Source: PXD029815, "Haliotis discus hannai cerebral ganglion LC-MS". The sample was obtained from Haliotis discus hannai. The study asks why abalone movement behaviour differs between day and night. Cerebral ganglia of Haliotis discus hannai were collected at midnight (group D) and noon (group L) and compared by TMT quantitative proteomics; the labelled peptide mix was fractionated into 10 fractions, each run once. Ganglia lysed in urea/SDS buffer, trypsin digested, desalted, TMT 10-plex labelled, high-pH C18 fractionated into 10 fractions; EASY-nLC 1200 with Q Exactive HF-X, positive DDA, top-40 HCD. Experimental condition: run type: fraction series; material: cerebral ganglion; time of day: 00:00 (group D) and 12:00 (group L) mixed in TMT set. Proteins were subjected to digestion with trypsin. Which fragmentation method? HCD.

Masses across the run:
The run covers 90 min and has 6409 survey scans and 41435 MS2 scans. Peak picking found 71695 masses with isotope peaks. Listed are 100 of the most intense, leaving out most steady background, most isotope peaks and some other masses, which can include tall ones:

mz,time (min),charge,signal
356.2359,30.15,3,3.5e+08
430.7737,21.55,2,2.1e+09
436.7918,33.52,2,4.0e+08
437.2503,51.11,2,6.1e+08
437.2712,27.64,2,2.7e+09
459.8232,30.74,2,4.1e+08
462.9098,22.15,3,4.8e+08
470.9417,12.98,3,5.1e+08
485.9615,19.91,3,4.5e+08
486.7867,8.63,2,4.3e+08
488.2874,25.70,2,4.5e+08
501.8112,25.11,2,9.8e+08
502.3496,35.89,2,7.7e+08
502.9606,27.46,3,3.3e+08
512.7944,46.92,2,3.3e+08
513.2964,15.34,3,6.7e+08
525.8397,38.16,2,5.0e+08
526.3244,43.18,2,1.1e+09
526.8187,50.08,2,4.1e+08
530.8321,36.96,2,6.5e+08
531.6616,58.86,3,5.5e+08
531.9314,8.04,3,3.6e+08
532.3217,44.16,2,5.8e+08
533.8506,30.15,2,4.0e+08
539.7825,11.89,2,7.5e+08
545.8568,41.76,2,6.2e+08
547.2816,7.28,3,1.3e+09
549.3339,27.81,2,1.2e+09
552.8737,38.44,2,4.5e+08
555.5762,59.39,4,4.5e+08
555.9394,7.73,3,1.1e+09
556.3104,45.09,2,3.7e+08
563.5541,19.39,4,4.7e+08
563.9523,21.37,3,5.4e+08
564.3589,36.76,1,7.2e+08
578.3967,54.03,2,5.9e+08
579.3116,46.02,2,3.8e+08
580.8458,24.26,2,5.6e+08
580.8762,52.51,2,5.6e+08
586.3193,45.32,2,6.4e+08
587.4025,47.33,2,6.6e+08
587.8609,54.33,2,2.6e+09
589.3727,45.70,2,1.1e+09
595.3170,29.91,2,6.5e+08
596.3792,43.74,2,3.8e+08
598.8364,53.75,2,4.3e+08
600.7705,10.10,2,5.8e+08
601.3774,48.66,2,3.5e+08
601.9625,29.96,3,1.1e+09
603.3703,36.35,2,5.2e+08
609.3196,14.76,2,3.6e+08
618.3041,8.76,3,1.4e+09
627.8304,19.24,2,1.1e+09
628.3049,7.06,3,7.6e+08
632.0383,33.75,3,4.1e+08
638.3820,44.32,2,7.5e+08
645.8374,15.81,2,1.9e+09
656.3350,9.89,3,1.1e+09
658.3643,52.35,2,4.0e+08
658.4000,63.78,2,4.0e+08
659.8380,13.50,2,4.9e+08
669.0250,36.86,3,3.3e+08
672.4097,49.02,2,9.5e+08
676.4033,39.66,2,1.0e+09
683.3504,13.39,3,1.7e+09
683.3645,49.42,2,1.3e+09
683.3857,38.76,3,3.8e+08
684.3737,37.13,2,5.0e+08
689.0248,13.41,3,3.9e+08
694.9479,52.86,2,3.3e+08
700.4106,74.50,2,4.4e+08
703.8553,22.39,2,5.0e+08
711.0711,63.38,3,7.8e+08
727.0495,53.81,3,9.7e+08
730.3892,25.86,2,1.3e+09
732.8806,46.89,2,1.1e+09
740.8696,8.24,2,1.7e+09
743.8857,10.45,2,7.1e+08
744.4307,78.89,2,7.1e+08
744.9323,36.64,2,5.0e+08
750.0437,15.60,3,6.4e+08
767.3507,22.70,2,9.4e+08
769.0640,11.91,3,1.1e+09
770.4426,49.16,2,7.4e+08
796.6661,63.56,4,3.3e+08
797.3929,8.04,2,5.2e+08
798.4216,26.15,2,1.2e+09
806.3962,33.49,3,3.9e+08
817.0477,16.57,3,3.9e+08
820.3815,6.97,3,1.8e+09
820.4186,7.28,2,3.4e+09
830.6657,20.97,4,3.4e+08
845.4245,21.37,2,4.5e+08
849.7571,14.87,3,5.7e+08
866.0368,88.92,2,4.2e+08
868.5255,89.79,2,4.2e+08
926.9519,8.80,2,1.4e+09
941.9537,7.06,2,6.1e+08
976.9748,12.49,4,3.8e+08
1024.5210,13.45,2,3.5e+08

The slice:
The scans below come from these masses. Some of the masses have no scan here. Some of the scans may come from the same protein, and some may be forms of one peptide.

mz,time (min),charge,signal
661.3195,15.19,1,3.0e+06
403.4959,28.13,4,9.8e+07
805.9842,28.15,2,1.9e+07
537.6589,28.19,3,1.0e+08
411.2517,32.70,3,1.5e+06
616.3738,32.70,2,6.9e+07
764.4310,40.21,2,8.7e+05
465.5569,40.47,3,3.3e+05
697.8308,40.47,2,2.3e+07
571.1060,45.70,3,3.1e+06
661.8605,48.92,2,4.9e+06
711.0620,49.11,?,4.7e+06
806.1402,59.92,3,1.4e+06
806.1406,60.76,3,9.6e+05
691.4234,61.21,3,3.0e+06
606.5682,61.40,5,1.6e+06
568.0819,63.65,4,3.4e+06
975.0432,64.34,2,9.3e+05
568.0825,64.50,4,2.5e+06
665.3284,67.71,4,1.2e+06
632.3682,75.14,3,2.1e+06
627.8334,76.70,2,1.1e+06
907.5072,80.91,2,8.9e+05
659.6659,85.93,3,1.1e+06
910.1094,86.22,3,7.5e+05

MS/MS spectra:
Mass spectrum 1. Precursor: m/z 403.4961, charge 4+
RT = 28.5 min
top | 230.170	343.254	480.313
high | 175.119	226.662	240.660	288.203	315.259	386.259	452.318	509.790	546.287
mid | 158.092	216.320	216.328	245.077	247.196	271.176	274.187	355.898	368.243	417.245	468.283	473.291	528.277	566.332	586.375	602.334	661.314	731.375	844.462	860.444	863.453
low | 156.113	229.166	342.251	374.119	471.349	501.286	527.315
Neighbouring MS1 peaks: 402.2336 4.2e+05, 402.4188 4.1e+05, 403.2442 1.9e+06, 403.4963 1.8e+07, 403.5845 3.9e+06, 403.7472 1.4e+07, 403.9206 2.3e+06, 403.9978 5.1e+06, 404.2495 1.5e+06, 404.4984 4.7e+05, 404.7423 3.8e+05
Fragment matches: 175.119 = y1 +R, 288.203 = y2 +I, 417.245 = y3 +E, 546.287 = y4 +E, 661.314 = y5 +D, 509.790 = y6++ +K[TMT6plex], 566.332 = y7++ +L, 343.254 = b1 +[TMT6plex]-L, 480.313 = b2 +H, 240.660 = b2++, 355.898 = b5+++ +LK[TMT6plex]D, 158.092 = y1-NH3, 271.176 = y2-NH3, 528.277 = y4-H2O, 315.259 = a1, 452.318 = a2, 245.077 = internal DE, 374.119 = internal DEE, 471.349 = internal LK[TMT6plex], 473.291 = internal K[TMT6plex]D, 586.375 = internal LK[TMT6plex]D, 602.334 = internal K[TMT6plex]DE, 731.375 = internal K[TMT6plex]DEE, 230.170 = intact tag
Candidate: [TMT6plex]-LHLK[TMT6plex]DEEIR - confident
Source protein: Hemocyanin type 1 (A0A7R6RYX0, Haliotis discus)

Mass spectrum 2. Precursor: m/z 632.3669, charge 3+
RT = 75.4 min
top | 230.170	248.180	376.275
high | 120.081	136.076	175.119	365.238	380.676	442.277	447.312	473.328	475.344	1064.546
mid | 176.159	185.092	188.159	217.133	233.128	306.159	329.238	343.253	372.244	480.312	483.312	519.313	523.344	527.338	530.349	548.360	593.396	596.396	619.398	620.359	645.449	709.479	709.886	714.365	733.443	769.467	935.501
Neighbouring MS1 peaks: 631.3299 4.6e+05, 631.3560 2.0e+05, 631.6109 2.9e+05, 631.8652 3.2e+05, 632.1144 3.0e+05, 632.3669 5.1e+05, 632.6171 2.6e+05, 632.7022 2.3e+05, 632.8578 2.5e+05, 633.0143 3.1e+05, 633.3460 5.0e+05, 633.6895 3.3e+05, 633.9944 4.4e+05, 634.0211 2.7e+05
Fragment matches: 376.275 = y1 +K[TMT6plex], 447.312 = y2 +A, 548.360 = y3 +T, 619.398 = y4 +A, 620.359 = b4, 733.443 = b5 +I, 935.501 = b7 +SD, 1064.546 = b8 +E, 530.349 = y3-H2O, 365.238 = a1, 136.076 = imm. Y, 230.170 = intact tag
Candidate: [TMT6plex]-YLGGISDELVATAK[TMT6plex] - confident
Source protein: Opine dehydrogenase (tadh, Q8N0N9, Haliotis discus)

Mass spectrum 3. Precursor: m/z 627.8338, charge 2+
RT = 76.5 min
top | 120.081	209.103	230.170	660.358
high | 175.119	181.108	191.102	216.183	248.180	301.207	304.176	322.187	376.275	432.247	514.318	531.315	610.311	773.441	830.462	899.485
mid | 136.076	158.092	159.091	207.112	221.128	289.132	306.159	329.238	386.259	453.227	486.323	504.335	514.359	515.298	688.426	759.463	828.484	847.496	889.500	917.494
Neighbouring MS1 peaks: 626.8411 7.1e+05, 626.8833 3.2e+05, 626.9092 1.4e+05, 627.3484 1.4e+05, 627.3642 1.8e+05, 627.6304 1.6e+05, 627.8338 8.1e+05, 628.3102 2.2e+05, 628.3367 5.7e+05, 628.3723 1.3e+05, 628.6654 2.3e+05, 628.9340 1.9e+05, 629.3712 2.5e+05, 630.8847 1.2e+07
Fragment matches: 191.102 = y2 +TA, 301.207 = b1 +[TMT6plex]-A, 432.247 = b2 +M, 531.315 = b3 +V, 660.358 = b4 +E, 773.441 = b5 +L, 830.462 = b6 +G, 917.494 = b7 +S, 899.485 = b7-H2O, 889.500 = a7, 120.081 = imm. F, 230.170 = intact tag
Candidate: [TMT6plex]-AMVELGSFTA - confident
Source protein: Hemocyanin type 1 (A0A7R6RYX0, Haliotis discus)

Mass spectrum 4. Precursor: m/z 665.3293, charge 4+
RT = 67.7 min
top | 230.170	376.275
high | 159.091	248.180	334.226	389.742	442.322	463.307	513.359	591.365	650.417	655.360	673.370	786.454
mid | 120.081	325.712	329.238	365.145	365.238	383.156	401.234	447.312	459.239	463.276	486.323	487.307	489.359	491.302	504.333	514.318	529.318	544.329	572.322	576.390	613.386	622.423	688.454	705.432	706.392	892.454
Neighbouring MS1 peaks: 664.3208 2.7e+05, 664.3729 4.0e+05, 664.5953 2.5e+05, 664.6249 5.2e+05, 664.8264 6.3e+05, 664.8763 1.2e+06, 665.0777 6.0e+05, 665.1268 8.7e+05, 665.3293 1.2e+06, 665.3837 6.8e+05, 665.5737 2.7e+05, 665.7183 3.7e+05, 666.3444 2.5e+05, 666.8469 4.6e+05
Fragment matches: 376.275 = y1 +K[TMT6plex], 504.333 = y2 +Q, 591.365 = y3 +S, 706.392 = y4 +D, 892.454 = y6 +GE, 459.239 = b2 +[TMT6plex]-DN, 572.322 = b3 +L, 673.370 = b4 +T, 786.454 = b5 +L, 486.323 = y2-H2O, 487.307 = y2-NH3, 655.360 = b4-H2O, 544.329 = a3, 159.091 = imm. W, 230.170 = intact tag
Candidate: [TMT6plex]-DNLTLWTSDMQTEGEDSQK[TMT6plex] as its M+2 isotope - confident
Source protein: 14-3-3 protein epsilon (A0A977THL8, Haliotis discus)

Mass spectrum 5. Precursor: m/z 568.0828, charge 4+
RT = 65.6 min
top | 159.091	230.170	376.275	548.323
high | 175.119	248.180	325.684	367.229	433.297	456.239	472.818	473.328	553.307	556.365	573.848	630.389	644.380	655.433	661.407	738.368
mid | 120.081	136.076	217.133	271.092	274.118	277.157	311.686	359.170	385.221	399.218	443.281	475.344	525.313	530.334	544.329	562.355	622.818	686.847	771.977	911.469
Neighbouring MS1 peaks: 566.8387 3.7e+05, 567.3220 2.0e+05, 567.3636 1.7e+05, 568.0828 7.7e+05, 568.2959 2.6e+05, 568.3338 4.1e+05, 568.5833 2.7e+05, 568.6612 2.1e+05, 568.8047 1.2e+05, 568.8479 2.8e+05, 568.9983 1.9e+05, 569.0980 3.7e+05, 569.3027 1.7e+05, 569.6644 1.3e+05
Fragment matches: 376.275 = y1 +K[TMT6plex], 473.328 = y2 +P, 472.818 = y5++ +GGK[TMT6plex], 530.334 = y6++ +D, 573.848 = y7++ +S, 630.389 = y8++ +L, 367.229 = b1 +[TMT6plex]-H, 553.307 = b2 +W, 277.157 = b2++, 325.684 = b3++ +P, 399.218 = b4++ +F, 911.469 = b5 +N, 456.239 = b5++, 525.313 = a2, 359.170 = internal PFN, 120.081 = imm. F, 159.091 = imm. W, 230.170 = intact tag
Candidate: [TMT6plex]-HWPFNVLSDGGK[TMT6plex]PK[TMT6plex] - confident
Source protein: Heat shock protein 70 (Q2MJK5, Haliotis discus)

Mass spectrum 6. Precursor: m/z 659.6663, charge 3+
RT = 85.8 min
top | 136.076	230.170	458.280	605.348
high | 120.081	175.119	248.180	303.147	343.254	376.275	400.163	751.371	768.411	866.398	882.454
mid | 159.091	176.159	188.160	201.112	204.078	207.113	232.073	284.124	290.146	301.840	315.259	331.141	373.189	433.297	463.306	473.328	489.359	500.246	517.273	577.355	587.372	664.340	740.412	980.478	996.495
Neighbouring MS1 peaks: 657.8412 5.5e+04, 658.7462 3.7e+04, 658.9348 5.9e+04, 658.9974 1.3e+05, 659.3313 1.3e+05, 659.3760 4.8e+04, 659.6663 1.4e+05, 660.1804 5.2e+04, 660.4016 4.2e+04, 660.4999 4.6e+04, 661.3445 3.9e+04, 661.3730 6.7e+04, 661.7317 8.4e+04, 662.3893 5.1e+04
Fragment matches: 175.119 = y1 +R, 290.146 = y2 +D, 517.273 = y4 +NL, 664.340 = y5 +F, 751.371 = y6 +S, 866.398 = y7 +D, 343.254 = b1 +[TMT6plex]-L, 458.280 = b2 +D, 605.348 = b3 +F, 768.411 = b4 +Y, 882.454 = b5 +N, 996.495 = b6 +N, 500.246 = y4-NH3, 315.259 = a1, 577.355 = a3, 740.412 = a4, 120.081 = imm. F, 136.076 = imm. Y, 230.170 = intact tag
Candidate: [TMT6plex]-LDFYNNLDSFNLDR as its M+2 isotope - confident
Source protein: Glycogen [starch] synthase (Gys, A0A4P2VNX2, Haliotis discus)

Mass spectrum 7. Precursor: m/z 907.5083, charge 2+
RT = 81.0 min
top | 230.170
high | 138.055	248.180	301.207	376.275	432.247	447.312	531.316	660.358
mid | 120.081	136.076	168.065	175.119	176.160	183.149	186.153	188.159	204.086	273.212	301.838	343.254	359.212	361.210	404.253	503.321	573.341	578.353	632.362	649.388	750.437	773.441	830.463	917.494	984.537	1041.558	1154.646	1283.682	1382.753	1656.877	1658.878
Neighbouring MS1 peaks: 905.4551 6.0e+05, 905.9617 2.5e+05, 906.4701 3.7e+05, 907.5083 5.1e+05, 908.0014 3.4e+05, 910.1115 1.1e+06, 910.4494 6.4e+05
Against scan 3, the neutral mass is about 559.35 Da heavier. Recurring here: that scan's b1, b2, b3, b4, b5, b6 and b7. Shifted by that mass: that scan's y2 to 750.437 (y5 here).
Fragment matches: 376.275 = y1 +K[TMT6plex], 447.312 = y2 +A, 578.353 = y3 +M, 649.388 = y4 +A, 750.437 = y5 +T, 984.537 = y7 +SF, 1041.558 = y8 +G, 1154.646 = y9 +L, 1283.682 = y10 +E, 1382.753 = y11 +V, 301.207 = b1 +[TMT6plex]-A, 432.247 = b2 +M, 531.316 = b3 +V, 660.358 = b4 +E, 773.441 = b5 +L, 830.463 = b6 +G, 917.494 = b7 +S, 632.362 = y4-NH3, 273.212 = a1, 404.253 = a2, 503.321 = a3, 120.081 = imm. F, 230.170 = intact tag
Candidate: [TMT6plex]-AMVELGSFTAMAK[TMT6plex] - probable
Source protein: Hemocyanin type 1 (A0A7R6RYX0, Haliotis discus)

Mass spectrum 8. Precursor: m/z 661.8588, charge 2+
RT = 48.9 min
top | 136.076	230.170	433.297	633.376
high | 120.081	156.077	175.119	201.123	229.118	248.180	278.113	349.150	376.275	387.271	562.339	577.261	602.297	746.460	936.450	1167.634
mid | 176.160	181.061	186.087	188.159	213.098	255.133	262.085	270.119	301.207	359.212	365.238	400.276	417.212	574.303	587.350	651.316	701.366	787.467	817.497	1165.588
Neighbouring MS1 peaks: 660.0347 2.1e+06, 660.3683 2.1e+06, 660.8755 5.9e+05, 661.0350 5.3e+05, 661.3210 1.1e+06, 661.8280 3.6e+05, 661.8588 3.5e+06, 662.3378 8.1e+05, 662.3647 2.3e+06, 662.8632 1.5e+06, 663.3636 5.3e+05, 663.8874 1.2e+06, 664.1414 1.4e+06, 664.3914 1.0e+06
Fragment matches: 376.275 = y1 +K[TMT6plex], 433.297 = y2 +G, 562.339 = y3 +E, 633.376 = y4 +A, 746.460 = y5 +I, 817.497 = y6 +A, 229.118 = b2 +DL, 577.261 = b5 +YNA, 201.123 = a2, 186.087 = internal NA, 278.113 = internal YN, 349.150 = internal YNA, 136.076 = imm. Y, 230.170 = intact tag
Candidate: DLYNAIAEGK[TMT6plex] - confident
Source protein: Catalase (cat, A0A8K1T1K0, Haliotis discus)

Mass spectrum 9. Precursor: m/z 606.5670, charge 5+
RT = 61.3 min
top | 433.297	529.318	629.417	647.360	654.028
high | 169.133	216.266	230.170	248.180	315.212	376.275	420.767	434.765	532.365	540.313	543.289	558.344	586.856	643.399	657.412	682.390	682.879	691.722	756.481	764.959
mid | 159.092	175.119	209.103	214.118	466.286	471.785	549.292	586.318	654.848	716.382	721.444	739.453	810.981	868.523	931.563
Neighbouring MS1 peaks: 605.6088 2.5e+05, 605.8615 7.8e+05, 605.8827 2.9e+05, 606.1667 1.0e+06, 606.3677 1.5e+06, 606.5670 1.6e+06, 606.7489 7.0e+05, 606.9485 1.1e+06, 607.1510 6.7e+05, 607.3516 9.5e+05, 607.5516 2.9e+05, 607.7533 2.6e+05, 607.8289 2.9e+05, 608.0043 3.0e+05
Fragment matches: 376.275 = y1 +K[TMT6plex], 433.297 = y2 +G, 532.365 = y3 +V, 629.417 = y4 +P, 315.212 = y4++, 529.318 = b3 +[TMT6plex]-LAD, 739.453 = b5 +PL, 810.981 = b13++, 654.028 = b16+++ +SHD, 691.722 = b17+++ +I, 721.444 = b5-H2O, 209.103 = internal AH, 230.170 = intact tag
Candidate: [TMT6plex]-LADPLIVHRPAHASHDILVIPVGK[TMT6plex] as its M+2 isotope - probable
Source protein: Hemocyanin type 1 (A0A7R6RYX0, Haliotis discus)

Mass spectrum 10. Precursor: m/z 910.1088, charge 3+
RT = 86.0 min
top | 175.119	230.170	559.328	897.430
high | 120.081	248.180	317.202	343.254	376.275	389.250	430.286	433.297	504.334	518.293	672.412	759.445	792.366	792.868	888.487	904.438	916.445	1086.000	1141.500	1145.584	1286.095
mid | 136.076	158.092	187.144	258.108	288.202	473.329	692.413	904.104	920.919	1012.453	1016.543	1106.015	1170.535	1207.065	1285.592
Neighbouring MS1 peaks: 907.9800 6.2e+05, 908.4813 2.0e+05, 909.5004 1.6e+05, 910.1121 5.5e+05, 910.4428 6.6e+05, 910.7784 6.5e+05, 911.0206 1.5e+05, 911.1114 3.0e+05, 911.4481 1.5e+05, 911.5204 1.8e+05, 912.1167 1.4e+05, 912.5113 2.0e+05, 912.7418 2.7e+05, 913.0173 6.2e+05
Fragment matches: 376.275 = y1 +K[TMT6plex], 433.297 = y2 +G, 504.334 = y3 +A, 692.413 = y5 +TS, 904.104 = p-H2O+++, 904.438 = p-NH3+++, 120.081 = imm. F, 230.170 = intact tag
Candidate: [TMT6plex]-MVMANGDESFNTFFSETSAGK[TMT6plex] - possible
Source protein: Tubulin alpha chain (TUBA, R9QMN0, Haliotis discus), if the peptide is right

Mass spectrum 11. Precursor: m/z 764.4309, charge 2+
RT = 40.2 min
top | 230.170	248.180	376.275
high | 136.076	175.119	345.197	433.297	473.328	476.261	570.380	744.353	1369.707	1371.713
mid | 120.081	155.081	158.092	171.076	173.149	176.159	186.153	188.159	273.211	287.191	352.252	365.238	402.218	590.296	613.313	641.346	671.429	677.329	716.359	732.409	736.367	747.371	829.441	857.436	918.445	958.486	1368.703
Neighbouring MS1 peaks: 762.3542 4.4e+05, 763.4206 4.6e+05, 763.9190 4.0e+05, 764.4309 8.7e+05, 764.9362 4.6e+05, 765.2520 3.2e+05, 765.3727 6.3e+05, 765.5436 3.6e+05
Fragment matches: 376.275 = y1 +K[TMT6plex], 473.328 = y2 +P, 570.380 = y3 +P, 671.429 = y4 +T, 345.197 = b1 +[TMT6plex]-D, 402.218 = b2 +G, 613.313 = b4 +PN, 744.353 = b5 +M, 857.436 = b6 +L, 958.486 = b7 +T, 716.359 = a5, 829.441 = a6, 230.170 = intact tag
Candidate: [TMT6plex]-DGPNMLTPPK[TMT6plex] - confident
Source protein: Sodium/potassium-transporting ATPase subunit alpha (A0A386IQA3, Haliotis discus)

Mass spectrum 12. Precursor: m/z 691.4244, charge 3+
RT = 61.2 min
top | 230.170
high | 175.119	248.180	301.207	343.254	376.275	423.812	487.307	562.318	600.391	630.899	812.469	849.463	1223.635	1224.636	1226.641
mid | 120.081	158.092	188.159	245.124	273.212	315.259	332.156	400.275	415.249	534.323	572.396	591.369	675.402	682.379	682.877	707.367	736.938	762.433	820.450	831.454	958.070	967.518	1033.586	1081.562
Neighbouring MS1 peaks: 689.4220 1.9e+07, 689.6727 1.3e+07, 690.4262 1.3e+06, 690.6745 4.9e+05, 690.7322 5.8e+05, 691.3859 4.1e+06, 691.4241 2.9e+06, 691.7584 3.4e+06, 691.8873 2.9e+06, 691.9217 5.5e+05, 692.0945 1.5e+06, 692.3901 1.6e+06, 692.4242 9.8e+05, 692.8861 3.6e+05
Fragment matches: 376.275 = y1 +K[TMT6plex], 423.812 = y3++ +IK[TMT6plex], 630.899 = y7++, 736.938 = y9++ +PN[Deamidated], 343.254 = b1 +[TMT6plex]-L, 400.275 = b2 +G, 487.307 = b3 +S, 600.391 = b4 +L, 812.469 = b6 +PN[Deamidated], 1226.641 = b10, 315.259 = a1, 572.396 = a4, 230.170 = intact tag
Candidate: [TMT6plex]-LGSLPN[Deamidated]GIEDIK[TMT6plex]K[TMT6plex] - confident
Source protein: non-specific serine/threonine protein kinase (S6K, A0A8F5XZH4, Haliotis discus)

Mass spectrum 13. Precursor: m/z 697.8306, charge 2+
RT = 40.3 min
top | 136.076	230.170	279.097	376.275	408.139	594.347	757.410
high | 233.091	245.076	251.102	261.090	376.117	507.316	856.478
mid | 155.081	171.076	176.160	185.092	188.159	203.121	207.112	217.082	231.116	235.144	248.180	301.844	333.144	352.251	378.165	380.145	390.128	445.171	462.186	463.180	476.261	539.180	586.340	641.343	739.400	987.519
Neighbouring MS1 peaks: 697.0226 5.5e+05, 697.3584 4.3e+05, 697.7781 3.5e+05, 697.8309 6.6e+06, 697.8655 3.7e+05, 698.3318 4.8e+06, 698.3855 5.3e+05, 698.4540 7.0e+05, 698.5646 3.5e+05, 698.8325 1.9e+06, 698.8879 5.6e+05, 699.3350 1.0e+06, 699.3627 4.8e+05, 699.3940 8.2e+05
Fragment matches: 376.275 = y1 +K[TMT6plex], 507.316 = y2 +M, 594.347 = y3 +S, 757.410 = y4 +Y, 856.478 = y5 +V, 987.519 = y6 +M, 279.097 = b2 +YD, 408.139 = b3 +E, 539.180 = b4 +M, 739.400 = y4-H2O, 261.090 = b2-H2O, 390.128 = b3-H2O, 251.102 = a2, 380.145 = a3, 203.121 = internal MV-CO, 217.082 = internal DE-CO, 231.116 = internal MV, 245.076 = internal DE, 376.117 = internal DEM, 136.076 = imm. Y, 230.170 = intact tag
Candidate: YDEMVYSMK[TMT6plex] - confident
Source protein: 14-3-3 protein epsilon (A0A977THL8, Haliotis discus)

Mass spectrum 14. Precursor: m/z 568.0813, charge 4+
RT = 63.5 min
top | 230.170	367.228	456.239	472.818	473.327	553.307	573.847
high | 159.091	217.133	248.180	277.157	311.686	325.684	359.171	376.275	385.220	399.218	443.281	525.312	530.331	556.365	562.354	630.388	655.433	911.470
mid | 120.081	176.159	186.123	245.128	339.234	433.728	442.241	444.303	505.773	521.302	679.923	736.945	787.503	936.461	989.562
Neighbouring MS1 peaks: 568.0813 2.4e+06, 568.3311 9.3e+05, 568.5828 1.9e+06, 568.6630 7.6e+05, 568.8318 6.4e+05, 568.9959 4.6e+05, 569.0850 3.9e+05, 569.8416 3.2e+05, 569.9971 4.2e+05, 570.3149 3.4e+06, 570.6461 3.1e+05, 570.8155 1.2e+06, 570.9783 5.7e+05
Same precursor as scan 5, but 2 min earlier. Recurring here: scan 5's b5, b5++, y1, y2, y5++, y6++, y7++ and y8++.
Fragment matches: 376.275 = y1 +K[TMT6plex], 473.327 = y2 +P, 444.303 = y4++ +GK[TMT6plex], 472.818 = y5++ +G, 530.331 = y6++ +D, 573.847 = y7++ +S, 630.388 = y8++ +L, 679.923 = y9++ +V, 736.945 = y10++ +N, 367.228 = b1 +[TMT6plex]-H, 553.307 = b2 +W, 277.157 = b2++, 325.684 = b3++ +P, 399.218 = b4++ +F, 911.470 = b5 +N, 456.239 = b5++, 505.773 = b6++ +V, 339.234 = a1, 525.312 = a2, 217.133 = internal PF-CO, 245.128 = internal PF, 359.171 = internal PFN, 120.081 = imm. F, 159.091 = imm. W, 230.170 = intact tag
Candidate: [TMT6plex]-HWPFNVLSDGGK[TMT6plex]PK[TMT6plex] - confident
Source protein: Heat shock protein 70 (Q2MJK5, Haliotis discus)

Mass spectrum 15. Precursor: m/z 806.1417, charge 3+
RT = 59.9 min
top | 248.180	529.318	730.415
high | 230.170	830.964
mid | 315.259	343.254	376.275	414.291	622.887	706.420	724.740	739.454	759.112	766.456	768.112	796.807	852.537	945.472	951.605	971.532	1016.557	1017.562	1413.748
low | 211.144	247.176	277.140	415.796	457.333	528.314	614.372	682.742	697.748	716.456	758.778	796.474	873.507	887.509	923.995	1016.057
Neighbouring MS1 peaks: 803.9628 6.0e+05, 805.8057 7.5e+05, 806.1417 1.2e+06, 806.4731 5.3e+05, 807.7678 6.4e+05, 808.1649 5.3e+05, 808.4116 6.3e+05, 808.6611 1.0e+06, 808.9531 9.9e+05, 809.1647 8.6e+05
Fragment matches: 457.333 = y4, 343.254 = b1 +[TMT6plex]-L, 414.291 = b2 +A, 529.318 = b3 +D, 739.454 = b5 +PL, 852.537 = b6 +I, 951.605 = b7 +V, 622.887 = b9++ +HR, 830.964 = y15-NH3++, 887.509 = y16-NH3++, 614.372 = b9-NH3++, 766.456 = b12-H2O++, 971.532 = b16-H2O++, 315.259 = a1, 716.456 = internal PLIVHR, 230.170 = intact tag
Candidate: [TMT6plex]-LADPLIVHRPAHASHDILVI - probable
Source protein: Hemocyanin type 1 (A0A7R6RYX0, Haliotis discus)

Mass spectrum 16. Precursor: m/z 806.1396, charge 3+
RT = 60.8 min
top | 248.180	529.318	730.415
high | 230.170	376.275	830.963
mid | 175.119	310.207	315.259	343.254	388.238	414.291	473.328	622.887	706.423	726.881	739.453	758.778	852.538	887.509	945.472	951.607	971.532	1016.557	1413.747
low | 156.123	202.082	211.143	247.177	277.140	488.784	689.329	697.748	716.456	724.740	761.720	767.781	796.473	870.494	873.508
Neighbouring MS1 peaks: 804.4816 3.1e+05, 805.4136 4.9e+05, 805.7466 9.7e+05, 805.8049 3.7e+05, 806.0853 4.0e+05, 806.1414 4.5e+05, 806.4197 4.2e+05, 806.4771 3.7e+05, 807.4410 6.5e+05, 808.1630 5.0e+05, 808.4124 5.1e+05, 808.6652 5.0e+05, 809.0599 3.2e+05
The same precursor as scan 15. Recurring here: scan 15's b1, b2, b3, b5, b6, b7 and b9++.
Fragment matches: 343.254 = b1 +[TMT6plex]-L, 414.291 = b2 +A, 529.318 = b3 +D, 739.453 = b5 +PL, 852.538 = b6 +I, 951.607 = b7 +V, 622.887 = b9++ +HR, 830.963 = y15-NH3++, 887.509 = y16-NH3++, 971.532 = b16-H2O++, 315.259 = a1, 716.456 = internal PLIVHR, 230.170 = intact tag
Candidate: [TMT6plex]-LADPLIVHRPAHASHDILVI - probable
Source protein: Hemocyanin type 1 (A0A7R6RYX0, Haliotis discus)

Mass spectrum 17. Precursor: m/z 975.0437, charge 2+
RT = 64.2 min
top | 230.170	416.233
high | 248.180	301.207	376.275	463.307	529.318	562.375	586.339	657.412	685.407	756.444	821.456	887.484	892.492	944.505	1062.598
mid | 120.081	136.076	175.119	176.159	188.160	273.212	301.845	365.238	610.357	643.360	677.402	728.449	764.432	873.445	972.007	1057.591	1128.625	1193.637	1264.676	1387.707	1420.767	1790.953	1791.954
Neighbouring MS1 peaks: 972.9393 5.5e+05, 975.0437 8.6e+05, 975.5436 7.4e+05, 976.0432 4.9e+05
Fragment matches: 376.275 = y1 +K[TMT6plex], 463.307 = y2 +S, 562.375 = y3 +V, 677.402 = y4 +D, 764.432 = y5 +S, 821.456 = y6 +G, 892.492 = y7 +A, 1062.598 = y9 +GI, 1193.637 = y10 +M, 1264.676 = y11 +A, 1420.767 = y13 +GV, 301.207 = b1 +[TMT6plex]-A, 416.233 = b2 +D, 529.318 = b3 +I, 586.339 = b4 +G, 685.407 = b5 +V, 756.444 = b6 +A, 887.484 = b7 +M, 944.505 = b8 +G, 1057.591 = b9 +I, 1128.625 = b10 +A, 1387.707 = b13 +GSD, 273.212 = a1, 657.412 = a5, 728.449 = a6, 230.170 = intact tag
Candidate: [TMT6plex]-ADIGVAMGIAGSDVSK[TMT6plex] - confident
Source protein: Sodium/potassium-transporting ATPase subunit alpha (A0A386IQA3, Haliotis discus)

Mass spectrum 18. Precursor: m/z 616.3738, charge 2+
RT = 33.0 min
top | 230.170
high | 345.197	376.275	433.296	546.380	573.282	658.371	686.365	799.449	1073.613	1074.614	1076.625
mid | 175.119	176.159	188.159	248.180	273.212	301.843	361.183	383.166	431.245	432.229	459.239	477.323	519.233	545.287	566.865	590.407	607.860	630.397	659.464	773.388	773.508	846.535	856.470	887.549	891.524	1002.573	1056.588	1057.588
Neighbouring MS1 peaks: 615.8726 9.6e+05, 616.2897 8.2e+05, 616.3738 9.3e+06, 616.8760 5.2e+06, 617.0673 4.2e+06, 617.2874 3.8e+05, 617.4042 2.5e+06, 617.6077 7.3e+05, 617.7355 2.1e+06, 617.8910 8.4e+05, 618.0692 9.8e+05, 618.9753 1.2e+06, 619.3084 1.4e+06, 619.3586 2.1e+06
Fragment matches: 376.275 = y1 +K[TMT6plex], 433.296 = y2 +G, 546.380 = y3 +L, 659.464 = y4 +I, 773.508 = y5 +N, 887.549 = y6 +N, 345.197 = b1 +[TMT6plex]-D, 459.239 = b2 +N, 573.282 = b3 +N, 686.365 = b4 +I, 799.449 = b5 +L, 856.470 = b6 +G, 431.245 = a2, 545.287 = a3, 658.371 = a4, 607.860 = p-NH3++, 230.170 = intact tag
Candidate: [TMT6plex]-DNNILGK[TMT6plex] - confident
Source protein: Heat shock protein 70 (Q2MJK5, Haliotis discus)

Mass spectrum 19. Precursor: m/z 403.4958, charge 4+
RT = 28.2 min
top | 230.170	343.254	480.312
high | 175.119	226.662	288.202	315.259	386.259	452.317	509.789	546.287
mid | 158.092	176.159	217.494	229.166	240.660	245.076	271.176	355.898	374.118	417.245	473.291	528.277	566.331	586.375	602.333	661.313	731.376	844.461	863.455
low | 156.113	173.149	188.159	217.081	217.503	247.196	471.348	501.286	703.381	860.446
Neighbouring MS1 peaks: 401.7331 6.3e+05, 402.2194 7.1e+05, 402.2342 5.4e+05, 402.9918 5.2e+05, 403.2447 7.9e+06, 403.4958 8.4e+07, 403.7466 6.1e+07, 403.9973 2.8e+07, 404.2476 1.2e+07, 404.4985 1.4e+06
Same precursor as scan 1 and at about the same time. Recurring here: scan 1's b5+++, y1, y2, y3, y4, y5, y6++ and y7++.
Fragment matches: 175.119 = y1 +R, 288.202 = y2 +I, 417.245 = y3 +E, 546.287 = y4 +E, 661.313 = y5 +D, 509.789 = y6++ +K[TMT6plex], 566.331 = y7++ +L, 343.254 = b1 +[TMT6plex]-L, 480.312 = b2 +H, 240.660 = b2++, 355.898 = b5+++ +LK[TMT6plex]D, 158.092 = y1-NH3, 271.176 = y2-NH3, 528.277 = y4-H2O, 315.259 = a1, 452.317 = a2, 217.081 = internal DE-CO, 245.076 = internal DE, 374.118 = internal DEE, 471.348 = internal LK[TMT6plex], 473.291 = internal K[TMT6plex]D, 586.375 = internal LK[TMT6plex]D, 602.333 = internal K[TMT6plex]DE, 731.376 = internal K[TMT6plex]DEE, 230.170 = intact tag
Candidate: [TMT6plex]-LHLK[TMT6plex]DEEIR - confident
Source protein: Hemocyanin type 1 (A0A7R6RYX0, Haliotis discus)

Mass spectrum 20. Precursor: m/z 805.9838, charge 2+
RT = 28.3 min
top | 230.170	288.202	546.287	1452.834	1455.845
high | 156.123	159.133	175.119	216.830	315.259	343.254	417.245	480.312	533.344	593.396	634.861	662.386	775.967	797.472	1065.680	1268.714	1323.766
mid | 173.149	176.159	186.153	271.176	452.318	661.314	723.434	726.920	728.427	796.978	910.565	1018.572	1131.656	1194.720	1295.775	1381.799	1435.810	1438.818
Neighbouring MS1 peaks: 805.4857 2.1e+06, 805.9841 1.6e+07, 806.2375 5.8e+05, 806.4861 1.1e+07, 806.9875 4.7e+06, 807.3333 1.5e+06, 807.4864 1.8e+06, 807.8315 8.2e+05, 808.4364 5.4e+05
The same neutral mass as scan 19, in a different charge state and at about the same time. The peaks in common include that scan's b1, b2, y1, y2, y3, y4 and y5.
Fragment matches: 175.119 = y1 +R, 288.202 = y2 +I, 417.245 = y3 +E, 546.287 = y4 +E, 661.314 = y5 +D, 1018.572 = y6 +K[TMT6plex], 1131.656 = y7 +L, 1268.714 = y8 +H, 634.861 = y8++, 343.254 = b1 +[TMT6plex]-L, 480.312 = b2 +H, 593.396 = b3 +L, 1065.680 = b5 +K[TMT6plex]D, 533.344 = b5++, 1194.720 = b6 +E, 1323.766 = b7 +E, 662.386 = b7++, 271.176 = y2-NH3, 315.259 = a1, 452.318 = a2, 1295.775 = a7, 796.978 = p-H2O++, 797.472 = p-NH3++, 723.434 = internal HLK[TMT6plex]D, 230.170 = intact tag
Candidate: [TMT6plex]-LHLK[TMT6plex]DEEIR - confident
Source protein: Hemocyanin type 1 (A0A7R6RYX0, Haliotis discus)

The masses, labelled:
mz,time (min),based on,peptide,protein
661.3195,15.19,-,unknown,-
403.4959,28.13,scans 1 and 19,[TMT6plex]-LHLK[TMT6plex]DEEIR,Hemocyanin type 1 (A0A7R6RYX0)
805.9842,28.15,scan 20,[TMT6plex]-LHLK[TMT6plex]DEEIR,Hemocyanin type 1 (A0A7R6RYX0)
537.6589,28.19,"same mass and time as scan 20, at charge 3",[TMT6plex]-LHLK[TMT6plex]DEEIR,Hemocyanin type 1 (A0A7R6RYX0)
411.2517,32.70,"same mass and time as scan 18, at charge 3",[TMT6plex]-DNNILGK[TMT6plex],Heat shock protein 70 (Q2MJK5)
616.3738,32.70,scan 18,[TMT6plex]-DNNILGK[TMT6plex],Heat shock protein 70 (Q2MJK5)
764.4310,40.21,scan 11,[TMT6plex]-DGPNMLTPPK[TMT6plex],Sodium/potassium-transporting ATPase subunit alpha (A0A386IQA3)
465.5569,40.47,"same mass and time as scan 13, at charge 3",YDEMVYSMK[TMT6plex],14-3-3 protein epsilon (A0A977THL8)
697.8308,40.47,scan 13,YDEMVYSMK[TMT6plex],14-3-3 protein epsilon (A0A977THL8)
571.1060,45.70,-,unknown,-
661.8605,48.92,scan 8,DLYNAIAEGK[TMT6plex],cat
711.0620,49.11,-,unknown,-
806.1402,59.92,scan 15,[TMT6plex]-LADPLIVHRPAHASHDILVI,Hemocyanin type 1 (A0A7R6RYX0)
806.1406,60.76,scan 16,[TMT6plex]-LADPLIVHRPAHASHDILVI,Hemocyanin type 1 (A0A7R6RYX0)
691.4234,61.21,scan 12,[TMT6plex]-LGSLPN[Deamidated]GIEDIK[TMT6plex]K[TMT6plex],S6K
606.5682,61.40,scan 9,[TMT6plex]-LADPLIVHRPAHASHDILVIPVGK[TMT6plex] as its M+2 isotope,Hemocyanin type 1 (A0A7R6RYX0)
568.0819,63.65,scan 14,[TMT6plex]-HWPFNVLSDGGK[TMT6plex]PK[TMT6plex],Heat shock protein 70 (Q2MJK5)
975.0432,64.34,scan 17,[TMT6plex]-ADIGVAMGIAGSDVSK[TMT6plex],Sodium/potassium-transporting ATPase subunit alpha (A0A386IQA3)
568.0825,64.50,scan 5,[TMT6plex]-HWPFNVLSDGGK[TMT6plex]PK[TMT6plex],Heat shock protein 70 (Q2MJK5)
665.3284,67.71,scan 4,[TMT6plex]-DNLTLWTSDMQTEGEDSQK[TMT6plex] as its M+2 isotope,14-3-3 protein epsilon (A0A977THL8)
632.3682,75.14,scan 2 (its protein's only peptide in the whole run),[TMT6plex]-YLGGISDELVATAK[TMT6plex],tadh (rests on one peptide)
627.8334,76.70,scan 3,[TMT6plex]-AMVELGSFTA,Hemocyanin type 1 (A0A7R6RYX0)
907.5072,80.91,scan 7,[TMT6plex]-AMVELGSFTAMAK[TMT6plex],Hemocyanin type 1 (A0A7R6RYX0)
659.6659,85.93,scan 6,[TMT6plex]-LDFYNNLDSFNLDR as its M+2 isotope,Gys
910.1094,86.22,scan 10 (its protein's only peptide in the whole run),[TMT6plex]-MVMANGDESFNTFFSETSAGK[TMT6plex] (uncertain),"TUBA, if the peptide is right (rests on one peptide)"

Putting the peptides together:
- Scans 1, 3, 7, 9, 15, 16, 19 and 20: 5 peptides of Hemocyanin type 1 (A0A7R6RYX0, Haliotis discus). These scans cover residues 3285-3293, 3310-3333 and 3361-3373 of its 3420 residues.
- Scans 4 and 13: 2 peptides of 14-3-3 protein epsilon (A0A977THL8, Haliotis discus). These scans cover residues 28-36 and 236-254 of its 266 residues.
- Scans 5, 14 and 18: 2 peptides of Heat shock protein 70 (Q2MJK5, Haliotis discus). These scans cover residues 88-101 and 451-457 of its 655 residues.
- Scans 11 and 17: 2 peptides of Sodium/potassium-transporting ATPase subunit alpha (A0A386IQA3, Haliotis discus). These scans cover residues 84-93 and 737-752 of its 1032 residues.